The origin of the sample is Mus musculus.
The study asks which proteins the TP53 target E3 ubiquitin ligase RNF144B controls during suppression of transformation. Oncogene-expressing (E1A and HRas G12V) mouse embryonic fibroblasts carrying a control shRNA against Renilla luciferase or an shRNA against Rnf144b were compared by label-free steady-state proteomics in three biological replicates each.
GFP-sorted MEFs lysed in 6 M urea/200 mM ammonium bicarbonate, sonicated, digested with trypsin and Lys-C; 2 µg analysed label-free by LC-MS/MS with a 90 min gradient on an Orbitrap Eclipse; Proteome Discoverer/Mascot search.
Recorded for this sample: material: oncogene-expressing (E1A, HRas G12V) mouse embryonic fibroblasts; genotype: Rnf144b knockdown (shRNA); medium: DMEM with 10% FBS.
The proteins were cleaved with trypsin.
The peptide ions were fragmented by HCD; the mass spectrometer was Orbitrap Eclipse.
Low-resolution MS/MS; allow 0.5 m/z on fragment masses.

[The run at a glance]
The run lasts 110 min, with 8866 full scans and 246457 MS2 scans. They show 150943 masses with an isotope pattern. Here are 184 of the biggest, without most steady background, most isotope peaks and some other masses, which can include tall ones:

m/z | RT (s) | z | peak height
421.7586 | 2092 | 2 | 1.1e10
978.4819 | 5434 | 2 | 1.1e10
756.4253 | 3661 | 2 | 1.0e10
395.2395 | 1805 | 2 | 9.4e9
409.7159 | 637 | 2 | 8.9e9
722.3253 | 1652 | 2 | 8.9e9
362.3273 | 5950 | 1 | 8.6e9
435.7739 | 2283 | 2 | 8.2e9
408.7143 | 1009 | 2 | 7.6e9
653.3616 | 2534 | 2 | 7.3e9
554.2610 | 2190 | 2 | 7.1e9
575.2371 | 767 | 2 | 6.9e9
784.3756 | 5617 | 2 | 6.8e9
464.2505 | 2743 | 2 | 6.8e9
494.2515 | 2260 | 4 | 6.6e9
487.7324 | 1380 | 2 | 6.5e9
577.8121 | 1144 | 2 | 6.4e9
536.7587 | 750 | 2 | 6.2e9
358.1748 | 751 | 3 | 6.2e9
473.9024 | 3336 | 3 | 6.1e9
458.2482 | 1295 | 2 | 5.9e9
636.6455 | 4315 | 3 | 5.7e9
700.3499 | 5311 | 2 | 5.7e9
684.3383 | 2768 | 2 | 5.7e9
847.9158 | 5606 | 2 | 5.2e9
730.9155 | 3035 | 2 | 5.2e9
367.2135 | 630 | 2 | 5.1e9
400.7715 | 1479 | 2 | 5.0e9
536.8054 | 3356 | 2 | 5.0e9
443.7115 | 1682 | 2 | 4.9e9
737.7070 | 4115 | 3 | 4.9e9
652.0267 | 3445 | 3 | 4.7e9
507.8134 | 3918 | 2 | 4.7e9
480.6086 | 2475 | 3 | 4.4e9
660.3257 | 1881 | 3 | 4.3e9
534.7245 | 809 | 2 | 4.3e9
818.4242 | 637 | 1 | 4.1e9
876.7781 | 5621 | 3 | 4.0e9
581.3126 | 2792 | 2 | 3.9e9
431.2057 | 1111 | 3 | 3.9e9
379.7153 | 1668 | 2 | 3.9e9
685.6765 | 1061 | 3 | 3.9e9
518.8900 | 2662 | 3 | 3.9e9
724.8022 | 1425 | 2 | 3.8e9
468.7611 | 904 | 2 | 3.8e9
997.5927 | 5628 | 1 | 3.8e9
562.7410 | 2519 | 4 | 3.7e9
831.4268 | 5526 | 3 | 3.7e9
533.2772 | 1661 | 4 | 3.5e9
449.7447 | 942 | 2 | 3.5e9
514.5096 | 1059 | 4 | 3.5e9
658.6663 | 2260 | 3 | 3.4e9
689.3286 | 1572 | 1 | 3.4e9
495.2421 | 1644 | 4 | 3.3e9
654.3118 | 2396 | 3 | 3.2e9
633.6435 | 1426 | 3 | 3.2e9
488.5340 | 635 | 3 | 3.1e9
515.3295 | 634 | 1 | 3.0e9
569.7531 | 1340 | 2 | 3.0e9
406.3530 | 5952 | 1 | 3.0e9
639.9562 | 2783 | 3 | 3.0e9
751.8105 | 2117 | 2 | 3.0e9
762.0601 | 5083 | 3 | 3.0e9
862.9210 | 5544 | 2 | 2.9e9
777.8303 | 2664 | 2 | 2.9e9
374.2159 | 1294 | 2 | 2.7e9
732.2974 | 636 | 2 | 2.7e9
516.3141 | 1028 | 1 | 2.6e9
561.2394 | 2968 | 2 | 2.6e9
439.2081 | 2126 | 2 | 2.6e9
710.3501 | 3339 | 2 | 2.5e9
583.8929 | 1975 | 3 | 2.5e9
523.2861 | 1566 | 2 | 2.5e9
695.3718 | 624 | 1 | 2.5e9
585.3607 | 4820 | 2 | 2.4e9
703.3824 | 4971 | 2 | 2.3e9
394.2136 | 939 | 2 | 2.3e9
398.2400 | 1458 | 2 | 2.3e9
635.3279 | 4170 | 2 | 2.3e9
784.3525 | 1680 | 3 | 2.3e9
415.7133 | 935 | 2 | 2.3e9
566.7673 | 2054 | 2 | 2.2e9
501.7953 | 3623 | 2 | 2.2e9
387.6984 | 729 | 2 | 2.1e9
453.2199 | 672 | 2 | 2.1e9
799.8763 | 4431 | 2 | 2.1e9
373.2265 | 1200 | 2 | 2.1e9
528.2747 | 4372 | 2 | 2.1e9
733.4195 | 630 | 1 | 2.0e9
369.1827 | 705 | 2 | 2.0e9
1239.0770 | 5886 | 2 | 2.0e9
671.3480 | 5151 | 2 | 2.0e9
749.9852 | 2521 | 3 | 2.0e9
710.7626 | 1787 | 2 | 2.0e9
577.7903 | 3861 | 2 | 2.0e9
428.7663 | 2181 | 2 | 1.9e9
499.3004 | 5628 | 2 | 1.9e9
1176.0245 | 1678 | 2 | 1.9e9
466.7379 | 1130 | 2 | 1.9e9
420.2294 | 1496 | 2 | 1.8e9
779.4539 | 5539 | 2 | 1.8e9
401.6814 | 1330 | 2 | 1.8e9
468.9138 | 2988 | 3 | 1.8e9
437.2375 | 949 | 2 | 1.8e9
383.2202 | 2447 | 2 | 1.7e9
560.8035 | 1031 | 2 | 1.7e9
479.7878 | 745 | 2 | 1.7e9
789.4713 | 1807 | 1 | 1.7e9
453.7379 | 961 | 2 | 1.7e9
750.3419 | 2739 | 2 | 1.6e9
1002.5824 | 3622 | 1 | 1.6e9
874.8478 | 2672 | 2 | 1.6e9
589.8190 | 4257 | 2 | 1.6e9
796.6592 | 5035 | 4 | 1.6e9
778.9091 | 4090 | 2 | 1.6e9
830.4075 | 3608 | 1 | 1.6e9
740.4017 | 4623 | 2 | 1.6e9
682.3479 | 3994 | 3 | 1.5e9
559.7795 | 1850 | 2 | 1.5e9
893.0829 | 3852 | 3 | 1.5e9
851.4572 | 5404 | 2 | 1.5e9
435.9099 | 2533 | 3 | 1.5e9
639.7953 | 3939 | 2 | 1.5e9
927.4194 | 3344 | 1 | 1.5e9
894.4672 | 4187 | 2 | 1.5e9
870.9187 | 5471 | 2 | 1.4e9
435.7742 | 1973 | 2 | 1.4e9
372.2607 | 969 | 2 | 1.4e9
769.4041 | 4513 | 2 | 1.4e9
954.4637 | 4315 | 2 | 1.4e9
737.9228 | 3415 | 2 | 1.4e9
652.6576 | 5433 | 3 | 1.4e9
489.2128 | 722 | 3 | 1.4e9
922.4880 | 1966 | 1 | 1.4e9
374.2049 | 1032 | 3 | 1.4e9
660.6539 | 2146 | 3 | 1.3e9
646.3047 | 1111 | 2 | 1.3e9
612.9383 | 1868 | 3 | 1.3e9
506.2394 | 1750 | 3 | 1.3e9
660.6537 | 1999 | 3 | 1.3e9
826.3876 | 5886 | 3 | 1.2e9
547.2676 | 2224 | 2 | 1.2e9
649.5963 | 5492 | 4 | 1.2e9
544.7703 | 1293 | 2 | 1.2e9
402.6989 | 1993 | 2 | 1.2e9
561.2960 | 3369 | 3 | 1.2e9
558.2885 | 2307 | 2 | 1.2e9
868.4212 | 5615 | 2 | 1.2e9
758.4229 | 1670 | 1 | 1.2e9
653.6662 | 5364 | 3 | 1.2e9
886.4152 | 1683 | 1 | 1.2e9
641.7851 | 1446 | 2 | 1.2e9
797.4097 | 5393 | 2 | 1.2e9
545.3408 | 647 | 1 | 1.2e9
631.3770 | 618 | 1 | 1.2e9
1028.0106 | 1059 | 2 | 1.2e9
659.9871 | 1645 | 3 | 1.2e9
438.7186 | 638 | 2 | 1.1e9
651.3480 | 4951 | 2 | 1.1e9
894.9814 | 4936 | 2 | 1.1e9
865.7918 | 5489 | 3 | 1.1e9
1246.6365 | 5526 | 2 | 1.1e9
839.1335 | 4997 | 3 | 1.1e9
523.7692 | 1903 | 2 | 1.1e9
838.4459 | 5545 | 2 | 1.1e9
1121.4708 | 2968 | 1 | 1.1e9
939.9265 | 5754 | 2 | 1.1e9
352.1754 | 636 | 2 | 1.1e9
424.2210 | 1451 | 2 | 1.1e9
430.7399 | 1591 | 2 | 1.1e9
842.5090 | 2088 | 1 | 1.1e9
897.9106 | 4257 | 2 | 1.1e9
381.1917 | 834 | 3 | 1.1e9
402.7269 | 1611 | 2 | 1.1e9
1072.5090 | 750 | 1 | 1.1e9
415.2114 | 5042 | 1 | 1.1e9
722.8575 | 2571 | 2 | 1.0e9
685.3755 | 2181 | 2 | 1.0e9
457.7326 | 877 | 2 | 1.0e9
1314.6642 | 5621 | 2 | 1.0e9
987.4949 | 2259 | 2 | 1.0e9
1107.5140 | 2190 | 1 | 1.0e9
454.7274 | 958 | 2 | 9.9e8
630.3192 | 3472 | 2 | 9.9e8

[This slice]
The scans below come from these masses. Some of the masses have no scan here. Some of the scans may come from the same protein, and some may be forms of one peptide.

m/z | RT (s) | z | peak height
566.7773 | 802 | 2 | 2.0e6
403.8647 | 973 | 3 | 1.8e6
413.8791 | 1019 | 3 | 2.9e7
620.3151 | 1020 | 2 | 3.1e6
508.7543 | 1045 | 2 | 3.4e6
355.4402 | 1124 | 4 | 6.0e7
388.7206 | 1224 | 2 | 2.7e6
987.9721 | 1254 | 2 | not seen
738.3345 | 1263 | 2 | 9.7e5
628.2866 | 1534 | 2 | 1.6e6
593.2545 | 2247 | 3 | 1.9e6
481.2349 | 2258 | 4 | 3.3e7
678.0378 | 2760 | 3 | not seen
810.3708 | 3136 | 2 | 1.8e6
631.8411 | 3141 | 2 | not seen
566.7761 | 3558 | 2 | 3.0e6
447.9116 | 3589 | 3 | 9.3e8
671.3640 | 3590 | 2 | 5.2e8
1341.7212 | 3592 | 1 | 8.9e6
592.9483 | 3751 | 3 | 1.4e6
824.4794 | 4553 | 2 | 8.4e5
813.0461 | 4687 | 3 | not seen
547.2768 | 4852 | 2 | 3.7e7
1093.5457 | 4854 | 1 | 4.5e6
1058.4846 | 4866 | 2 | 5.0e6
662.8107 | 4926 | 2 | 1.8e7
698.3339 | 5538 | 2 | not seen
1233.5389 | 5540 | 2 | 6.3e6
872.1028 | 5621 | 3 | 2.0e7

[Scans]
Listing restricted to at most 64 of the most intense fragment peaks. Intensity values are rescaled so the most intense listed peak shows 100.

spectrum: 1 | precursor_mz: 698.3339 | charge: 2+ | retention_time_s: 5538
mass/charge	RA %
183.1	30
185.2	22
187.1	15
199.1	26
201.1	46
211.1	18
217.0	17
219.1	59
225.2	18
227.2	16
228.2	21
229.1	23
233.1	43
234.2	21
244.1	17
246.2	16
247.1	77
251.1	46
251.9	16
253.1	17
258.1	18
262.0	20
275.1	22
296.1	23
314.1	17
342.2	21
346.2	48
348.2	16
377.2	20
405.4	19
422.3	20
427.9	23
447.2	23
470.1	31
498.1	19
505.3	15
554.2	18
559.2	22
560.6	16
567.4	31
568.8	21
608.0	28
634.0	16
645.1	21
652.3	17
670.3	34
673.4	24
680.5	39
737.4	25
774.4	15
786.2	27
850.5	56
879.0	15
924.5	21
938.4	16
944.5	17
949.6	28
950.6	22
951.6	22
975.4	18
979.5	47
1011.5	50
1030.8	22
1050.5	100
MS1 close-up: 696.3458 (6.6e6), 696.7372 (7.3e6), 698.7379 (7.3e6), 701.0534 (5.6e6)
What each peak is: 275.1 is y3, 422.3 is y4, 737.4 is y6, 850.5 is y7, 979.5 is y8, 1050.5 is y9, 247.1 is b2, 346.2 is b3, 201.1 is y2-NH3, 258.1 is y3-NH3, 229.1 is b2-H2O, 219.1 is a2
Peptide: DMVAEIEWFGAK
Assignment confidence: 99%
Close rivals: -

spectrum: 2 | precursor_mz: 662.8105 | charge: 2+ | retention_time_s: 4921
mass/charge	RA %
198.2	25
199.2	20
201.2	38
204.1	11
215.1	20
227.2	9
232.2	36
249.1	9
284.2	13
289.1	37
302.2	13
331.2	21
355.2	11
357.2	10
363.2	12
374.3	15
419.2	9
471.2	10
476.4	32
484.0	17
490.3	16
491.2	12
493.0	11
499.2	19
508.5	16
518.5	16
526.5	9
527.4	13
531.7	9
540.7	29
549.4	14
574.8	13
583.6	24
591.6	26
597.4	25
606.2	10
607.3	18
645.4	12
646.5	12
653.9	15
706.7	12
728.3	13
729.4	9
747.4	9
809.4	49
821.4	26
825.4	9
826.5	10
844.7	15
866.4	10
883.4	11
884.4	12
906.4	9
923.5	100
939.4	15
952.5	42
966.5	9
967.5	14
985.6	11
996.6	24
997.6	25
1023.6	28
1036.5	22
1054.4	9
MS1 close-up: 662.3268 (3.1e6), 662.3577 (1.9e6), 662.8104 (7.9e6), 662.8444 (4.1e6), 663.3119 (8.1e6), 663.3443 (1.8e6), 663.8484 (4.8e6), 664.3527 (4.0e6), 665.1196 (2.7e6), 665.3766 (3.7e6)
What each peak is: 363.2 is y3, 476.4 is y4, 809.4 is y7, 923.5 is y8, 1036.5 is y9, 289.1 is b3, 499.2 is b5-NH3, 204.1 is a2, 374.3 is a4, 232.2 is y2 or b2, 645.4 is b6-H2O or y6-NH3, 653.9 is prec-H2O(2+)
Peptide: AC[Carbamidomethyl]GLNFADLMGR
Assignment confidence: 99%
Close rivals: -

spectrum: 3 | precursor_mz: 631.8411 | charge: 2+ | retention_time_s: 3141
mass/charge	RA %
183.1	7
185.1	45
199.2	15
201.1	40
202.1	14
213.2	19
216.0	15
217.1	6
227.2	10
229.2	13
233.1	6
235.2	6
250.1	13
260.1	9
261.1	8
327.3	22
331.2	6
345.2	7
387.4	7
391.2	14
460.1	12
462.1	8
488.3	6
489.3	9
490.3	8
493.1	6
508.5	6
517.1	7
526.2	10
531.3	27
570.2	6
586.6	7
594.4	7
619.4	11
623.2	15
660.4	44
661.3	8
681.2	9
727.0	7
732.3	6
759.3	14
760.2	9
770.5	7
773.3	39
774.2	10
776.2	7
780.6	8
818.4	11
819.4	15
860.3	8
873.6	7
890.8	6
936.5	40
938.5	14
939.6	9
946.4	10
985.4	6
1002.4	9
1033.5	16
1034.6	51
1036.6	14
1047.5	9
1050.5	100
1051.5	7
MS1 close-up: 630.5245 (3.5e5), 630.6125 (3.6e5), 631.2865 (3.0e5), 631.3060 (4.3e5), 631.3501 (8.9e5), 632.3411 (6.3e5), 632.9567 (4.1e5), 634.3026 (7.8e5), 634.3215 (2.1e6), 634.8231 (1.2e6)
What each peak is: 345.2 is y3, 531.3 is y5, 660.4 is y6, 773.3 is y7, 387.4 is y7(2+), 936.5 is y8, 1050.5 is y9, 213.2 is b2, 327.3 is b3, 490.3 is b4, 732.3 is b6, 1033.5 is y9-NH3, 185.1 is a2, 623.2 is prec-H2O(2+), 661.3 is y6+i, 774.2 is y7+i, 1051.5 is y9+i
Peptide: VINYLEGEAVR
Assignment confidence: 98%
Close rivals: -

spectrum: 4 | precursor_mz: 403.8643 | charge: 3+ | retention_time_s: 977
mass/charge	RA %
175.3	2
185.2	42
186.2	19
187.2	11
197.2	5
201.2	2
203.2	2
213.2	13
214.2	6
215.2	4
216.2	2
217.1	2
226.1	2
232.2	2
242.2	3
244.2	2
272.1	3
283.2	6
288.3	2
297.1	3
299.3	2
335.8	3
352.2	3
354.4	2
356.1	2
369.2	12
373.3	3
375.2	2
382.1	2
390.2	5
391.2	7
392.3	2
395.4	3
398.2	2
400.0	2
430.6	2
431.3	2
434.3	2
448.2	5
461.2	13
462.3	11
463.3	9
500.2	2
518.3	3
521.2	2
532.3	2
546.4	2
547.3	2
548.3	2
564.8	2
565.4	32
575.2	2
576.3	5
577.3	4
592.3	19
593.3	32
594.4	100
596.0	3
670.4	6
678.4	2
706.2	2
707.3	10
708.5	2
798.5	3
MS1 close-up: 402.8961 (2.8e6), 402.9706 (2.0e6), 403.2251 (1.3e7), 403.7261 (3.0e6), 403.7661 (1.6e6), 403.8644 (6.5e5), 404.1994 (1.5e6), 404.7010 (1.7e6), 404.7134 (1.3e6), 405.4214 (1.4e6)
What each peak is: 175.3 is y1, 232.2 is y2, 369.2 is y3, 185.2 is y3(2+), 500.2 is y4, 670.4 is y6, 335.8 is y6(2+), 798.5 is y7, 518.3 is b10(2+), 352.2 is y3-NH3, 297.1 is b3-H2O
Peptide: EGQPQGLMHGR
Assignment confidence: 99%
Close rivals: -

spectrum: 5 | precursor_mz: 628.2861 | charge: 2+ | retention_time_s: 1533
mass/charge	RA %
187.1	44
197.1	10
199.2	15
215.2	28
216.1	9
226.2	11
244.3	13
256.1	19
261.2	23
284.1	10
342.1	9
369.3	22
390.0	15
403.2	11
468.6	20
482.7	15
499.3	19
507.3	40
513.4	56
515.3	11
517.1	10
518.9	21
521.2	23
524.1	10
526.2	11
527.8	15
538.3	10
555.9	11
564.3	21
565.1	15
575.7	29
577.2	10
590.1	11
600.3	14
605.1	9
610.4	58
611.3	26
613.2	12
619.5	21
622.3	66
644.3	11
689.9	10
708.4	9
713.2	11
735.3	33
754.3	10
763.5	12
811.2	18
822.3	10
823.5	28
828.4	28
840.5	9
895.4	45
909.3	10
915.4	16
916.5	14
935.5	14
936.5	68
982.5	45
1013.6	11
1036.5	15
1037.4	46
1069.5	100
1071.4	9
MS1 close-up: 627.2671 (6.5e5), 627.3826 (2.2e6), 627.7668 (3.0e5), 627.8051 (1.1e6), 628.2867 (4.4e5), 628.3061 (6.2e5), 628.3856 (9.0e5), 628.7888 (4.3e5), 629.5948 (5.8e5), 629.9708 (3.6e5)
What each peak is: 261.2 is y2, 622.3 is y5, 895.4 is y7, 982.5 is y8, 1069.5 is y9, 187.1 is b2, 256.1 is b3-H2O, 521.2 is y4 or b5, 735.3 is y6 or b7, 619.5 is prec-H2O(2+)
Peptide: VSSSC[Carbamidomethyl]LTMENK
Assignment confidence: 99%
Close rivals: -

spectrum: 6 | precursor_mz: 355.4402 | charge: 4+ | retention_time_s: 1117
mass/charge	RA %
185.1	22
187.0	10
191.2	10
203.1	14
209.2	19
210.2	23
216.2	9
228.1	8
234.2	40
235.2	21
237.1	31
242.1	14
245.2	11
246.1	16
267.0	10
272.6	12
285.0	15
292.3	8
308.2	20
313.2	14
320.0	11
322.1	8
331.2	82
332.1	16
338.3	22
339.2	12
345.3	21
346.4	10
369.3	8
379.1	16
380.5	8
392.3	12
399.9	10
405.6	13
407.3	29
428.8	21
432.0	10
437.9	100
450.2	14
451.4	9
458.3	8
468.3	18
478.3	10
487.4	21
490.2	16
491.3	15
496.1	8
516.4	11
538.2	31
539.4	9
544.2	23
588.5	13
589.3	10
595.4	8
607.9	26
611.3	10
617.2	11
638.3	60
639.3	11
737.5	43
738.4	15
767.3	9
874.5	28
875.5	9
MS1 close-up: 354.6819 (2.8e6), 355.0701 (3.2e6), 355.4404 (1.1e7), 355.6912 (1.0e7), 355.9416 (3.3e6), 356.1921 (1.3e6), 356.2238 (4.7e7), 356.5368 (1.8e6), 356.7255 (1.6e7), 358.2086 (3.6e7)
What each peak is: no ion series assigned
Peptide: none found

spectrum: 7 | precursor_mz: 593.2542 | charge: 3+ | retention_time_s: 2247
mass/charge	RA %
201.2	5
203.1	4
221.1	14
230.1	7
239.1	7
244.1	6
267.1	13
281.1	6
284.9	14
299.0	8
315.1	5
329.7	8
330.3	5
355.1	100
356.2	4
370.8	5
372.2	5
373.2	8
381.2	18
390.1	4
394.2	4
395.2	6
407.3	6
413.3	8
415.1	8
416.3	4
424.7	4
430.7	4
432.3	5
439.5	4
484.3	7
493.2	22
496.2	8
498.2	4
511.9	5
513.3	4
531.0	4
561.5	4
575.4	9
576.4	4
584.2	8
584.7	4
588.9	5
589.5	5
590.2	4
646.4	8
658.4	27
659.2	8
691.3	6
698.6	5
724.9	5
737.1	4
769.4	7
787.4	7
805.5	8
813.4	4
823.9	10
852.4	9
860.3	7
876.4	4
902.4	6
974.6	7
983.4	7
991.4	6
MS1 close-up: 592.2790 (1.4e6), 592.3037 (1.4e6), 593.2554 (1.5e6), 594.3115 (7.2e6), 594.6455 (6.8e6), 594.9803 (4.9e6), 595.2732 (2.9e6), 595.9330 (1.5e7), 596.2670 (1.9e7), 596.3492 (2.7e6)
What each peak is: 432.3 is y3, 658.4 is y5, 902.4 is y7, 823.9 is y14(2+), 691.3 is b6, 876.4 is b8, 991.4 is b9, 496.2 is b9(2+), 769.4 is y6-H2O, 267.1 is a2, 659.2 is y5+i
Peptide: MYSHDGNADEPEWVK
Assignment confidence: 99%
Close rivals: -

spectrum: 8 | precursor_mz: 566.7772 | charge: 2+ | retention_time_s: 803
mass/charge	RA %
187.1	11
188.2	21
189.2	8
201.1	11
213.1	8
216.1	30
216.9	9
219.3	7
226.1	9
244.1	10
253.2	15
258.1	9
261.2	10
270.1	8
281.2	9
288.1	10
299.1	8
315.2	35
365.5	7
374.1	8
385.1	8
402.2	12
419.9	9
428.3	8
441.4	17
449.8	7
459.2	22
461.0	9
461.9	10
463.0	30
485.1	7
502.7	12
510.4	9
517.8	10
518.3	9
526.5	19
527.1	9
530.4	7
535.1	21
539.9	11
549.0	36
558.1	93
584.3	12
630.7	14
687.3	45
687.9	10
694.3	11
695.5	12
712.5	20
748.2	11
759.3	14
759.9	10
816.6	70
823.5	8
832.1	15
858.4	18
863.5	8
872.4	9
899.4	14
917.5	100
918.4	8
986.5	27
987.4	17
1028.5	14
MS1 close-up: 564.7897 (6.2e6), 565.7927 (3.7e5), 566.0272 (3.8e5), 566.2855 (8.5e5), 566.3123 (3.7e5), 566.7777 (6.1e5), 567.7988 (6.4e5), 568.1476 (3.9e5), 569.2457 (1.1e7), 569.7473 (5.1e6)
What each peak is: 315.2 is y3, 402.2 is y4, 459.2 is y5, 687.3 is y7, 816.6 is y8, 917.5 is y9, 216.1 is b2, 986.5 is b10, 201.1 is y2-NH3, 385.1 is y4-NH3, 899.4 is y9-H2O, 299.1 is b3-H2O, 428.3 is b4-H2O, 558.1 is prec-H2O(2+), 918.4 is y9+i, 987.4 is b10+i
Peptide: NTTEEVGSPAK
Assignment confidence: 99%
Close rivals: -

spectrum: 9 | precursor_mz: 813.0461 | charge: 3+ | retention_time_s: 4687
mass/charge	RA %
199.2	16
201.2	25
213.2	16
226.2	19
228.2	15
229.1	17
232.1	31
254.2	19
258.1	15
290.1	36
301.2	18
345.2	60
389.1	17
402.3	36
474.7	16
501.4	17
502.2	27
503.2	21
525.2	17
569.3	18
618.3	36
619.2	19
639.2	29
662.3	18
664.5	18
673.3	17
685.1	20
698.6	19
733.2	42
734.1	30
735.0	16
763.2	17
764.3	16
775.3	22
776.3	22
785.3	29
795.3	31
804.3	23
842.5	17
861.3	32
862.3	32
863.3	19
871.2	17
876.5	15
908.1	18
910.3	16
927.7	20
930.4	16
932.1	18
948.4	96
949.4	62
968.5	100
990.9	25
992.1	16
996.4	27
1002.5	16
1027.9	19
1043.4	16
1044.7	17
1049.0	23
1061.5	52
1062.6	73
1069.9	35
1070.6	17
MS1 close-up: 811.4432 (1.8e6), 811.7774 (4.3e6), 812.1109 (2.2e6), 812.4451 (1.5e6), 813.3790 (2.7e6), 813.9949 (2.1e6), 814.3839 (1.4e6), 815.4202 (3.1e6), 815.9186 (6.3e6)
What each peak is: 345.2 is y3, 402.3 is y4, 618.3 is y6, 733.2 is y7, 861.3 is y8, 948.4 is y9, 474.7 is y9(2+), 1061.5 is y10, 968.5 is y18(2+), 229.1 is b2, 502.2 is b4, 662.3 is b5, 775.3 is b6, 910.3 is b16(2+), 930.4 is y9-H2O, 1043.4 is y10-H2O, 619.2 is y6+i, 949.4 is y9+i
Peptide: LDLC[Carbamidomethyl]C[Carbamidomethyl]LSGTQEVLSQDSEGPTK
Assignment confidence: 99%
Close rivals: -

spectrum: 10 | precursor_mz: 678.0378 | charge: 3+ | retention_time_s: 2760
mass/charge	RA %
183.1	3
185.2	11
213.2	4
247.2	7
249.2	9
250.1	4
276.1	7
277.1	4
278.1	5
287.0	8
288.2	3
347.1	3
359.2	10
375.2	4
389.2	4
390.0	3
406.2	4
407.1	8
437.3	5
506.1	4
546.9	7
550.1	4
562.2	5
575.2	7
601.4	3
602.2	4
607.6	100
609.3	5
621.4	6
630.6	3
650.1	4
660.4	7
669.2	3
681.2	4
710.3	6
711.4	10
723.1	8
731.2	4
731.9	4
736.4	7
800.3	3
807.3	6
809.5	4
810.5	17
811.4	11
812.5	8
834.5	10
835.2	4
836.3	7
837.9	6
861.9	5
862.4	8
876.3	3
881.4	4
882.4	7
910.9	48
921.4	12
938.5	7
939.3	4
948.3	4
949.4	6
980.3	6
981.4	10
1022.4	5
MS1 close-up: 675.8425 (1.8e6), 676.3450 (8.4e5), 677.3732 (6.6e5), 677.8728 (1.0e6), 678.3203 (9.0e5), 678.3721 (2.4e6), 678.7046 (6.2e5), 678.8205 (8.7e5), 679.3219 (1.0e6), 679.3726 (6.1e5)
What each peak is: 359.2 is y3, 861.9 is y16(2+), 910.9 is y17(2+), 607.6 is y17(3+), 213.2 is b2, 1022.4 is b10, 921.4 is y8-H2O, 389.2 is b4-H2O, 185.2 is a2
Peptide: VIPPAGQTEEAKPILEPDK
Assignment confidence: 90%
Close rivals: -

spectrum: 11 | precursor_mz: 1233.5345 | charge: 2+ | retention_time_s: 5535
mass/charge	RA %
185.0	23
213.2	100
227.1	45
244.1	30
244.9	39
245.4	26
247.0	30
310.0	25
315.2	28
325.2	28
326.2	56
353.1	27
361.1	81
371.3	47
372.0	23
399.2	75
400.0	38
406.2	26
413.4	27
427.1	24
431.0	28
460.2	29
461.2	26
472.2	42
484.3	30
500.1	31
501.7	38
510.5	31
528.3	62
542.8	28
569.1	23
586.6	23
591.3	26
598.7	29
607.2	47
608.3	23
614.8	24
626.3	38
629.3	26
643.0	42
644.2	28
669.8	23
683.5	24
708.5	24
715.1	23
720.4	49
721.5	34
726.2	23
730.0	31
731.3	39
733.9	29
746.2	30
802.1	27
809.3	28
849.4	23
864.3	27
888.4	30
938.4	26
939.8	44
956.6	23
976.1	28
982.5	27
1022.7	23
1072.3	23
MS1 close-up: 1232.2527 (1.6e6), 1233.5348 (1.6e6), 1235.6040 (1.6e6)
What each peak is: 361.1 is y3, 460.2 is y4, 607.2 is y5, 720.4 is y6, 849.4 is y7, 746.2 is y13(2+), 244.9 is b2, 643.0 is b5, 608.3 is y5+i
Peptide: DEPDWEDSPEVSTEELFVGER at M+1
Assignment confidence: 90%
Close rivals: -

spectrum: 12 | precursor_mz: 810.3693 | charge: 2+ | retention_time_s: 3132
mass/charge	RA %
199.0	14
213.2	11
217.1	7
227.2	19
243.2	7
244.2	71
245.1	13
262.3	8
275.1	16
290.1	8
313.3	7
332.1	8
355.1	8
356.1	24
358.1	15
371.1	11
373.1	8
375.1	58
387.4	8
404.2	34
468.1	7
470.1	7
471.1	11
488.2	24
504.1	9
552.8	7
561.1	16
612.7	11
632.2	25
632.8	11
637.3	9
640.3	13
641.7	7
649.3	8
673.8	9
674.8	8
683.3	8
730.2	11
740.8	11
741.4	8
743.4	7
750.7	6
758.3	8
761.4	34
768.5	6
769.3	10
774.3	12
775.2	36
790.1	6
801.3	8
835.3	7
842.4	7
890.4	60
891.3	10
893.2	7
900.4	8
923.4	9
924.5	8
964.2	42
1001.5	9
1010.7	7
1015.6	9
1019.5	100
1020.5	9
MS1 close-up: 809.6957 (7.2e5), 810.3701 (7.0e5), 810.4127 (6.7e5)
What each peak is: 262.3 is y2, 561.1 is y6, 632.2 is y7, 761.4 is y8, 890.4 is y9, 1019.5 is y10, 244.2 is b2, 375.1 is b3, 488.2 is b4, 373.1 is y3-NH3, 743.4 is y8-H2O, 1001.5 is y10-H2O, 227.2 is b2-NH3, 358.1 is b3-NH3, 470.1 is b4-H2O, 471.1 is b4-NH3, 842.4 is b7-NH3, 801.3 is prec-H2O(2+), 891.3 is y9+i, 1020.5 is y10+i
Peptide: DQMLLEEEAGGGQSR
Assignment confidence: 99%
Close rivals: -

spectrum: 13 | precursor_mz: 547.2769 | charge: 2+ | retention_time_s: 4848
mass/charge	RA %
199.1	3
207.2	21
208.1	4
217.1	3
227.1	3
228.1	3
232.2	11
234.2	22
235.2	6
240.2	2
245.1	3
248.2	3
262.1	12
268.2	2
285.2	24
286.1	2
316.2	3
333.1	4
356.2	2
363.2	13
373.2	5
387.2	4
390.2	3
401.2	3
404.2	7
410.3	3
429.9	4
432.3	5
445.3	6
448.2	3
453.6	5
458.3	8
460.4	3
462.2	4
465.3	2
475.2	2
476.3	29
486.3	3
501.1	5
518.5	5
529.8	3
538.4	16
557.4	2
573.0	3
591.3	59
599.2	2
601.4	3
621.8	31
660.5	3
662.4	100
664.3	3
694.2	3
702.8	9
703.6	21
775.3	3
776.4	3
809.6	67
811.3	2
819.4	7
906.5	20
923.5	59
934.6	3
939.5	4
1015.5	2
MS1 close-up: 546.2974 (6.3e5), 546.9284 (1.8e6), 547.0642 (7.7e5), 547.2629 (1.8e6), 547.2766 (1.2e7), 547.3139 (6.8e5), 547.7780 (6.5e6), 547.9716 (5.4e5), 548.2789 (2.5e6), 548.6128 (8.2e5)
Relative to scan 2, the neutral mass is about 231.07 Da lighter. Recurring here: scan 2's y3, y4, y7 and y8.
What each peak is: 232.2 is y2, 363.2 is y3, 476.3 is y4, 591.3 is y5, 662.4 is y6, 809.6 is y7, 923.5 is y8, 285.2 is b3, 432.3 is b4, 458.3 is y4-H2O, 906.5 is y8-NH3, 268.2 is b3-NH3, 486.3 is b5-NH3, 404.2 is a4, 538.4 is prec-H2O(2+)
Peptide: GLNFADLMGR
Assignment confidence: 99%
Close rivals: -

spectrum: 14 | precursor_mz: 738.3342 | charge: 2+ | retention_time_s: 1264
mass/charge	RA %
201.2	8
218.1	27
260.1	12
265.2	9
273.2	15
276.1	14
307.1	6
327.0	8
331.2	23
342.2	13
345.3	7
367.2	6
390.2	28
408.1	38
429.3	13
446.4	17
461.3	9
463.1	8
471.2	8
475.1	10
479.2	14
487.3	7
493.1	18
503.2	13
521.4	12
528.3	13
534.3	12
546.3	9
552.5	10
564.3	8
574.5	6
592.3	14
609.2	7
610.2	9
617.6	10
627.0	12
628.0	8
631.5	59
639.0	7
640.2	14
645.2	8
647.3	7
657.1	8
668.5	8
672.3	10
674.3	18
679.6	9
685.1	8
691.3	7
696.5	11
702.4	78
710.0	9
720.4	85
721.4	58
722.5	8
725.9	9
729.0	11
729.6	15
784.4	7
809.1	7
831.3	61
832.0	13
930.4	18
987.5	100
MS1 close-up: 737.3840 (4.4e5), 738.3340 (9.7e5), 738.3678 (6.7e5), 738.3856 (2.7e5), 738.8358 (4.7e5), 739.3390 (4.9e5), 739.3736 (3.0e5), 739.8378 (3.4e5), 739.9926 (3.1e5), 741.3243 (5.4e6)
What each peak is: 276.1 is y2, 534.3 is y4, 631.5 is y5, 702.4 is y6, 831.3 is y7, 930.4 is y8, 987.5 is y9, 273.2 is b3, 546.3 is b6, 645.2 is b7, 342.2 is b4-H2O, 471.2 is b5-H2O, 528.3 is b6-H2O, 461.3 is a5, 729.6 is prec-H2O(2+)
Peptide: SGQSEGVEAPEETR
Assignment confidence: 99%
Close rivals: -

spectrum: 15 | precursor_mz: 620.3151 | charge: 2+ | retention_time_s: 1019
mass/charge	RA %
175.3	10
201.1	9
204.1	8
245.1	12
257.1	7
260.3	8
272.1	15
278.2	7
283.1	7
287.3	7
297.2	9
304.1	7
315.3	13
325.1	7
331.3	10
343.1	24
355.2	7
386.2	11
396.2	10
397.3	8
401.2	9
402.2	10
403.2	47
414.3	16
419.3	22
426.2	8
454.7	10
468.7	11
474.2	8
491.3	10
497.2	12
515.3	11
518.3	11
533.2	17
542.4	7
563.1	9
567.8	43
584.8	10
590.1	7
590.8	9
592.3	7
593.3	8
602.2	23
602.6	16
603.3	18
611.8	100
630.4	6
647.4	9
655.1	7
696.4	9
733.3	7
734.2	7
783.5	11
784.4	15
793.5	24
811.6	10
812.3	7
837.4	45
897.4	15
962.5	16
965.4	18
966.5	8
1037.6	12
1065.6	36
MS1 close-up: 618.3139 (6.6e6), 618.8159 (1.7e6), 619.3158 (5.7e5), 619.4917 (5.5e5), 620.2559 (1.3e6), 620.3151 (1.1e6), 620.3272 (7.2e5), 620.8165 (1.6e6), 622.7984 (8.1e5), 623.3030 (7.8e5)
What each peak is: 304.1 is y2, 403.2 is y3, 518.3 is y4, 784.4 is y6, 897.4 is y7, 542.4 is y8(2+), 343.1 is b2, 593.3 is b4, 297.2 is b4(2+), 837.4 is b6, 1065.6 is b8, 287.3 is y2-NH3, 386.2 is y3-NH3, 630.4 is y5-NH3, 325.1 is b2-H2O, 315.3 is a2 or y5-H2O(2+), 533.2 is b8(2+) or y8-H2O(2+), 611.8 is prec-H2O(2+)
Peptide: RWIHEDVER
Assignment confidence: 99%
Close rivals: -

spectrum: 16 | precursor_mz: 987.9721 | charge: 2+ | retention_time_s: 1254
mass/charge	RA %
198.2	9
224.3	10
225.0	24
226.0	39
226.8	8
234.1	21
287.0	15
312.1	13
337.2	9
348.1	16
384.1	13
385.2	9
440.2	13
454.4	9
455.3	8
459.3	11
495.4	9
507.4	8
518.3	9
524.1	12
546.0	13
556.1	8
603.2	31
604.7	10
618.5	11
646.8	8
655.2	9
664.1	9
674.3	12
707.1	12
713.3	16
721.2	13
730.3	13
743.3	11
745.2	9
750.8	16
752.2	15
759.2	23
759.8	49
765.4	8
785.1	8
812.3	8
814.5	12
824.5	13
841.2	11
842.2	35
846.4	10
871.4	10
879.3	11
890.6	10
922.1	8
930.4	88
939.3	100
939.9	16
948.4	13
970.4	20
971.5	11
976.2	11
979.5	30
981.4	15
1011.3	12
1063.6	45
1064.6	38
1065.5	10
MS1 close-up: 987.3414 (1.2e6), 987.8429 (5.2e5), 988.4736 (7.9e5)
What each peak is: 234.1 is y2, 546.0 is y5, 603.2 is y6, 674.3 is y7, 745.2 is y8, 976.2 is y11, 1063.6 is y12, 646.8 is y15(2+), 759.8 is y17(2+), 841.2 is b8, 312.1 is b3-H2O, 440.2 is b4-H2O, 752.2 is b7-H2O, 981.4 is b10-H2O, 1064.6 is y12+i
Peptide: LSEQPQSAASGSSAAGPSQSK
Assignment confidence: 99%
Close rivals: -

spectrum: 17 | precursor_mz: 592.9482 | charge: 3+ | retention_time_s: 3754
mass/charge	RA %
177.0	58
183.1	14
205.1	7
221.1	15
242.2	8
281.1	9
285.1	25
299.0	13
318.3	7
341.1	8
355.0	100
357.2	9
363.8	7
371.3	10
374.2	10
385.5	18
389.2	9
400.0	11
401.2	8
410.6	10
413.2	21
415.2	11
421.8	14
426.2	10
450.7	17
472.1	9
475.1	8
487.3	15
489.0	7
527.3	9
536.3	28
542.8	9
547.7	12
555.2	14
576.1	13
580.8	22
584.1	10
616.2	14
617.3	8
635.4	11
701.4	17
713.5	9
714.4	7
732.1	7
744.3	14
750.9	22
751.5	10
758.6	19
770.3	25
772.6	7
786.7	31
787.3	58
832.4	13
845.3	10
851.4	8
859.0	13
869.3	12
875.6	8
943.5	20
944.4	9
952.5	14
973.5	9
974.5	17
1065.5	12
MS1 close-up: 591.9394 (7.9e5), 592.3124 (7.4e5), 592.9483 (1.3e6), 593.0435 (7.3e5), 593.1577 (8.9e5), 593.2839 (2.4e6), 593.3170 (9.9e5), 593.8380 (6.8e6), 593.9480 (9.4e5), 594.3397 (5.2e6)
What each peak is: 374.2 is y3, 487.3 is y4, 616.2 is y5, 744.3 is y6, 875.6 is y7, 580.8 is y10(2+), 758.6 is y13(2+), 787.3 is y14(2+), 205.1 is b2, 851.4 is y15-H2O(2+), 177.0 is a2
Peptide: GFGFAHPGMMQELQAR
Assignment confidence: 99%
Close rivals: -

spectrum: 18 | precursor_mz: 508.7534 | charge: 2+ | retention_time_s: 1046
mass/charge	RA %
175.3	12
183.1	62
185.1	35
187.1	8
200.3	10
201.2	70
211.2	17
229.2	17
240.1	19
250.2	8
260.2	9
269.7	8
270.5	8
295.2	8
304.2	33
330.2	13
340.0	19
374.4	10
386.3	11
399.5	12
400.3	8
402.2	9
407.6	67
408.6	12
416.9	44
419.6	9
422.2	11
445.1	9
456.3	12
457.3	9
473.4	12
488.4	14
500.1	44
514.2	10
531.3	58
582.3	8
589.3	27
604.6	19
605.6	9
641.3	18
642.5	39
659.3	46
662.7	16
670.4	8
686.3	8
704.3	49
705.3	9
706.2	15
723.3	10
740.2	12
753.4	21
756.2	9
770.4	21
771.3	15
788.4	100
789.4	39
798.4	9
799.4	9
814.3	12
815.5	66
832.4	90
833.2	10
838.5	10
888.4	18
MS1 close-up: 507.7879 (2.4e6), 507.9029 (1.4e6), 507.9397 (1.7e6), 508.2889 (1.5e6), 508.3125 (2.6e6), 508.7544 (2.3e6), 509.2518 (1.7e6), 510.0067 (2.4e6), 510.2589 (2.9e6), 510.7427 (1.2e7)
What each peak is: 304.2 is y2, 531.3 is y4, 659.3 is y5, 788.4 is y6, 229.2 is b2, 641.3 is y5-H2O, 340.0 is b3-H2O, 582.3 is b5-H2O, 201.2 is a2, 330.2 is a3 or y5(2+), 789.4 is y6+i
Peptide: EVEQNLER
Assignment confidence: 95%
Close rivals: -

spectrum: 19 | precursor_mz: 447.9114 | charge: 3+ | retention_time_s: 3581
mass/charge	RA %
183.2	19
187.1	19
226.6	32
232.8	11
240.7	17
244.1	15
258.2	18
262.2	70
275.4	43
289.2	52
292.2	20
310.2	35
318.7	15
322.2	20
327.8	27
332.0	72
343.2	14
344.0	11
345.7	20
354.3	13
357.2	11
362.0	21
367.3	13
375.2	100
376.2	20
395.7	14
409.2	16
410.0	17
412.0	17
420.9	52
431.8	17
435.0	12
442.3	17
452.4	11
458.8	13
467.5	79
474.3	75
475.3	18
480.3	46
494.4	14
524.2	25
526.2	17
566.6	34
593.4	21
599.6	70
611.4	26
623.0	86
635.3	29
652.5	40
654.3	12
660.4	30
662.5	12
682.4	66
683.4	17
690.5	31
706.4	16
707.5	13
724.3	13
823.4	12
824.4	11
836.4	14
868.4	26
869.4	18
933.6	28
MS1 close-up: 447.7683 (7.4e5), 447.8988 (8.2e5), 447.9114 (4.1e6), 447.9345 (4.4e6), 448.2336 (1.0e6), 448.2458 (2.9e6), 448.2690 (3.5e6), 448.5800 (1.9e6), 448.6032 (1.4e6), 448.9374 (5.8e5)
What each peak is: 310.2 is y2, 367.3 is y3, 480.3 is y4, 240.7 is y4(2+), 593.4 is y5, 690.5 is y6, 345.7 is y6(2+), 410.0 is y7(2+), 623.0 is y12(2+), 524.2 is b6, 652.5 is b7, 375.2 is b8(2+), 431.8 is b9(2+), 292.2 is y2-H2O, 442.3 is prec-H2O(3+)
Peptide: PPGASNQPLLGYK
Assignment confidence: 99%
Close rivals: -

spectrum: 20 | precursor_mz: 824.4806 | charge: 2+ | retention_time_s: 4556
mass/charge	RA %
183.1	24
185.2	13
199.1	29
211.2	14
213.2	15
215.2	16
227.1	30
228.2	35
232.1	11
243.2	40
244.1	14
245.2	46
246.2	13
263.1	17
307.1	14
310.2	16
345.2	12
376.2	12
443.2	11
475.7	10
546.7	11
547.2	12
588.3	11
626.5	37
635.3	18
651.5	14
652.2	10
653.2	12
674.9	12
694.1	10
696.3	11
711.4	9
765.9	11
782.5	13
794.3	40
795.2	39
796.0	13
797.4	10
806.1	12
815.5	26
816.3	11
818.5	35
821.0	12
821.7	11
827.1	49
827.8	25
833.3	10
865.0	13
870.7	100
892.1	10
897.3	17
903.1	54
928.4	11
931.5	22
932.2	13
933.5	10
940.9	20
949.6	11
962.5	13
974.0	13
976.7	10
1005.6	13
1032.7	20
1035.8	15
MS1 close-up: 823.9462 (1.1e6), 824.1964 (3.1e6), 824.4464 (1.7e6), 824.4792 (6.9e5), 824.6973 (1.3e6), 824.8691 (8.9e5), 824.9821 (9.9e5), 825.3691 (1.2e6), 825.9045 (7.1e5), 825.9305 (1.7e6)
What each peak is: 345.2 is y3, 818.5 is y8, 1032.7 is y10, 711.4 is y14(2+), 227.1 is b2, 228.2 is y2-H2O, 199.1 is a2, 588.3 is a6, 931.5 is y9 or b9, 815.5 is prec-H2O(2+)
Peptide: LLSSSQTITSVVSVVK
Assignment confidence: 55%
Close rivals: -

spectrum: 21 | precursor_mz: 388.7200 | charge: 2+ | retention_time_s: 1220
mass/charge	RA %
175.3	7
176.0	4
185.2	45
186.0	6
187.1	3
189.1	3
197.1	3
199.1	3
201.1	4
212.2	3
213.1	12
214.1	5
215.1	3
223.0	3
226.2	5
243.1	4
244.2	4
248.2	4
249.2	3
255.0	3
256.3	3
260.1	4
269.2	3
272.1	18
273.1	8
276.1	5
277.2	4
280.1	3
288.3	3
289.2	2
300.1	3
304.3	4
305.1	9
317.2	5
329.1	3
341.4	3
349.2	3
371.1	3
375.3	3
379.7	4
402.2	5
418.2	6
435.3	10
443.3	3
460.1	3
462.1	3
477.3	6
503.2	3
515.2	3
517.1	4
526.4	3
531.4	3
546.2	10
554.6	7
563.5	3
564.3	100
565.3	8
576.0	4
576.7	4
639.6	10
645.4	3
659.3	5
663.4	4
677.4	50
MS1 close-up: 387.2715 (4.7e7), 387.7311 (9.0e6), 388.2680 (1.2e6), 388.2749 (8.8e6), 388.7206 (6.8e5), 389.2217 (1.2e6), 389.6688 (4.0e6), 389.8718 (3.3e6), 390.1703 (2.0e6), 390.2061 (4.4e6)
What each peak is: 260.1 is y2, 317.2 is y3, 477.3 is y4, 564.3 is y5, 677.4 is y6, 213.1 is b2, 517.1 is b5, 546.2 is y5-H2O, 659.3 is y6-H2O, 185.2 is a2, 272.1 is a3, 565.3 is y5+i
Peptide: VLSC[Carbamidomethyl]GLK
Assignment confidence: 95%
Close rivals: -

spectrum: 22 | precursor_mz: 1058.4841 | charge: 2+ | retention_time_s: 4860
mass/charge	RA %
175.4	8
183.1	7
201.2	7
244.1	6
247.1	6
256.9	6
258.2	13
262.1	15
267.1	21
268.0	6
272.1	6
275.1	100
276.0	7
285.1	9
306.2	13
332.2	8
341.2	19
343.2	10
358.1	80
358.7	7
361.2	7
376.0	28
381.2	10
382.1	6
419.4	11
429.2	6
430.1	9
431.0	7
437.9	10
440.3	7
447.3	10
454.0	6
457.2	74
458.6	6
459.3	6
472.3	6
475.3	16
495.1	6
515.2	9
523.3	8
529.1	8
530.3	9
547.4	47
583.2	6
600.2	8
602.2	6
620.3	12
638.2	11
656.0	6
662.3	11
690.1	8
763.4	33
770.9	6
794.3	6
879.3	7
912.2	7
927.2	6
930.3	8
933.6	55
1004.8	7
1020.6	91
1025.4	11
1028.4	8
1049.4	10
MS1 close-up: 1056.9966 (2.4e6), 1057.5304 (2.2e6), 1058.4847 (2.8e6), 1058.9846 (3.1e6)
What each peak is: 306.2 is y2, 419.4 is y3, 547.4 is y4, 662.3 is y5, 763.4 is y6, 933.6 is y8, 1020.6 is y9, 275.1 is b2, 475.3 is b4, 638.2 is b5, 1025.4 is b9, 530.3 is y4-NH3, 258.2 is b2-NH3, 358.1 is b3-H2O, 457.2 is b4-H2O, 620.3 is b5-H2O, 247.1 is a2, 447.3 is a4, 1049.4 is prec-H2O(2+)
Peptide: NC[Carbamidomethyl]TVYC[Carbamidomethyl]GGIASGLTDQLMR
Assignment confidence: 99%
Close rivals: -

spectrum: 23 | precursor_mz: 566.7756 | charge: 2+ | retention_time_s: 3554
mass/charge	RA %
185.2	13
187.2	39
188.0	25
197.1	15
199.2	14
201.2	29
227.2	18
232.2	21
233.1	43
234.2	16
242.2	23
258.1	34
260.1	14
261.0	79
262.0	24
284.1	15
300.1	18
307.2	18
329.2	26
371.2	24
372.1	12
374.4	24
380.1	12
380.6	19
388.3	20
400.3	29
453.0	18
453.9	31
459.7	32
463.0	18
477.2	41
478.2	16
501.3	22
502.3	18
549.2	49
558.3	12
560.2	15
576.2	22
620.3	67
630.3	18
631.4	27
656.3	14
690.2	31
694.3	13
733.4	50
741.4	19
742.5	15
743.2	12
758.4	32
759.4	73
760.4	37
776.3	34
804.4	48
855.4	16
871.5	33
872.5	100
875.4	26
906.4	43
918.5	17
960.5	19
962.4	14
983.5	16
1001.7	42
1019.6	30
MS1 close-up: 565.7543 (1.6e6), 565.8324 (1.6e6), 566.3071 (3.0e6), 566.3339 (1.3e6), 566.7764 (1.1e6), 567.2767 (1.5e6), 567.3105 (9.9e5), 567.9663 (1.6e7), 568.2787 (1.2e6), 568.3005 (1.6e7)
What each peak is: 232.2 is y2, 478.2 is y4, 549.2 is y5, 620.3 is y6, 733.4 is y7, 804.4 is y8, 875.4 is y9, 187.2 is b2, 258.1 is b3, 329.2 is b4, 400.3 is b5
Peptide: DAAAALAAMN[Deamidated]GR
Assignment confidence: 90%
Close rivals: -

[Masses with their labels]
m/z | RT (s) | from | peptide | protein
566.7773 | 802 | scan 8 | NTTEEVGSPAK | Tut7
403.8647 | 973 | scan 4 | EGQPQGLMHGR | Gpkow
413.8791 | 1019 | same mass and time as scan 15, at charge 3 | RWIHEDVER | Calu
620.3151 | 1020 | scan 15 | RWIHEDVER | Calu
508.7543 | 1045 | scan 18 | EVEQNLER | Macf1
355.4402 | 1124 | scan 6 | unlabelled | -
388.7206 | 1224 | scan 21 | VLSC[Carbamidomethyl]GLK | Ints5
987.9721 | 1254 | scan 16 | LSEQPQSAASGSSAAGPSQSK | Smarcal1
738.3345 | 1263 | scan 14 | SGQSEGVEAPEETR | Apobr
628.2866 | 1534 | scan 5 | VSSSC[Carbamidomethyl]LTMENK | Macf1
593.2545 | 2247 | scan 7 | MYSHDGNADEPEWVK | Calu
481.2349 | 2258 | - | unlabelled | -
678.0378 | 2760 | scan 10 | VIPPAGQTEEAKPILEPDK | Hyou1
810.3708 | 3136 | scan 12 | DQMLLEEEAGGGQSR | Apobr
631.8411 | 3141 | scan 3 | VINYLEGEAVR | Pms1
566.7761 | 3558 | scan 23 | DAAAALAAMN[Deamidated]GR | Tial1
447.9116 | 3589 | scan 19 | PPGASNQPLLGYK | Smarcal1
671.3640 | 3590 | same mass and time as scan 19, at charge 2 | PPGASNQPLLGYK | Smarcal1
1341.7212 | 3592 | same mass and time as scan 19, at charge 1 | PPGASNQPLLGYK | Smarcal1
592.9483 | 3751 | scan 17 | GFGFAHPGMMQELQAR | Apobr
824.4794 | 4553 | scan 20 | LLSSSQTITSVVSVVK (uncertain) | Pms1, if the peptide is right
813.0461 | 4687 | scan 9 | LDLC[Carbamidomethyl]C[Carbamidomethyl]LSGTQEVLSQDSEGPTK | Dtl
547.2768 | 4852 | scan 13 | GLNFADLMGR | Vat1
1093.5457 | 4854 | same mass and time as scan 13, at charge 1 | GLNFADLMGR | Vat1
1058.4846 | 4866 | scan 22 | NC[Carbamidomethyl]TVYC[Carbamidomethyl]GGIASGLTDQLMR | Tial1
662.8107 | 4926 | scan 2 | AC[Carbamidomethyl]GLNFADLMGR | Vat1
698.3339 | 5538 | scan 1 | DMVAEIEWFGAK | Apobr
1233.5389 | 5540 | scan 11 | DEPDWEDSPEVSTEELFVGER at M+1 | Apobr
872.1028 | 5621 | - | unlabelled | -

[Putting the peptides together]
- Scans 1, 11, 12, 14 and 17: 5 peptides of Apolipoprotein B receptor (Apobr, Q8VBT6). These scans cover residues 69-82, 222-233, 413-433, 761-775 and 920-935 of its 942 residues.
- Scans 2 and 13: 2 peptides of Synaptic vesicle membrane protein VAT-1 homolog (Vat1, Q62465). These scans cover residues 98-109 of its 406 residues.
- Scans 5 and 18: 2 peptides of Microtubule-actin cross-linking factor 1, isoforms 1/2/3/4 (Macf1, Q9QXZ0). These scans cover residues 4092-4099 and 5071-5081 of its 7354 residues.
- Scans 7 and 15: 2 peptides of Calumenin (Calu, O35887). These scans cover residues 103-111 and 217-231 of its 315 residues.
- Scans 16 and 19: 2 peptides of SWI/SNF-related matrix-associated actin-dependent regulator of chromatin subfamily A-like protein 1 (Smarcal1, Q8BJL0). These scans cover residues 28-48 and 119-131 of its 910 residues.
- Scans 22 and 23: 2 peptides of Nucleolysin TIAR (Tial1, P70318). These scans cover residues 77-88 and 221-239 of its 392 residues.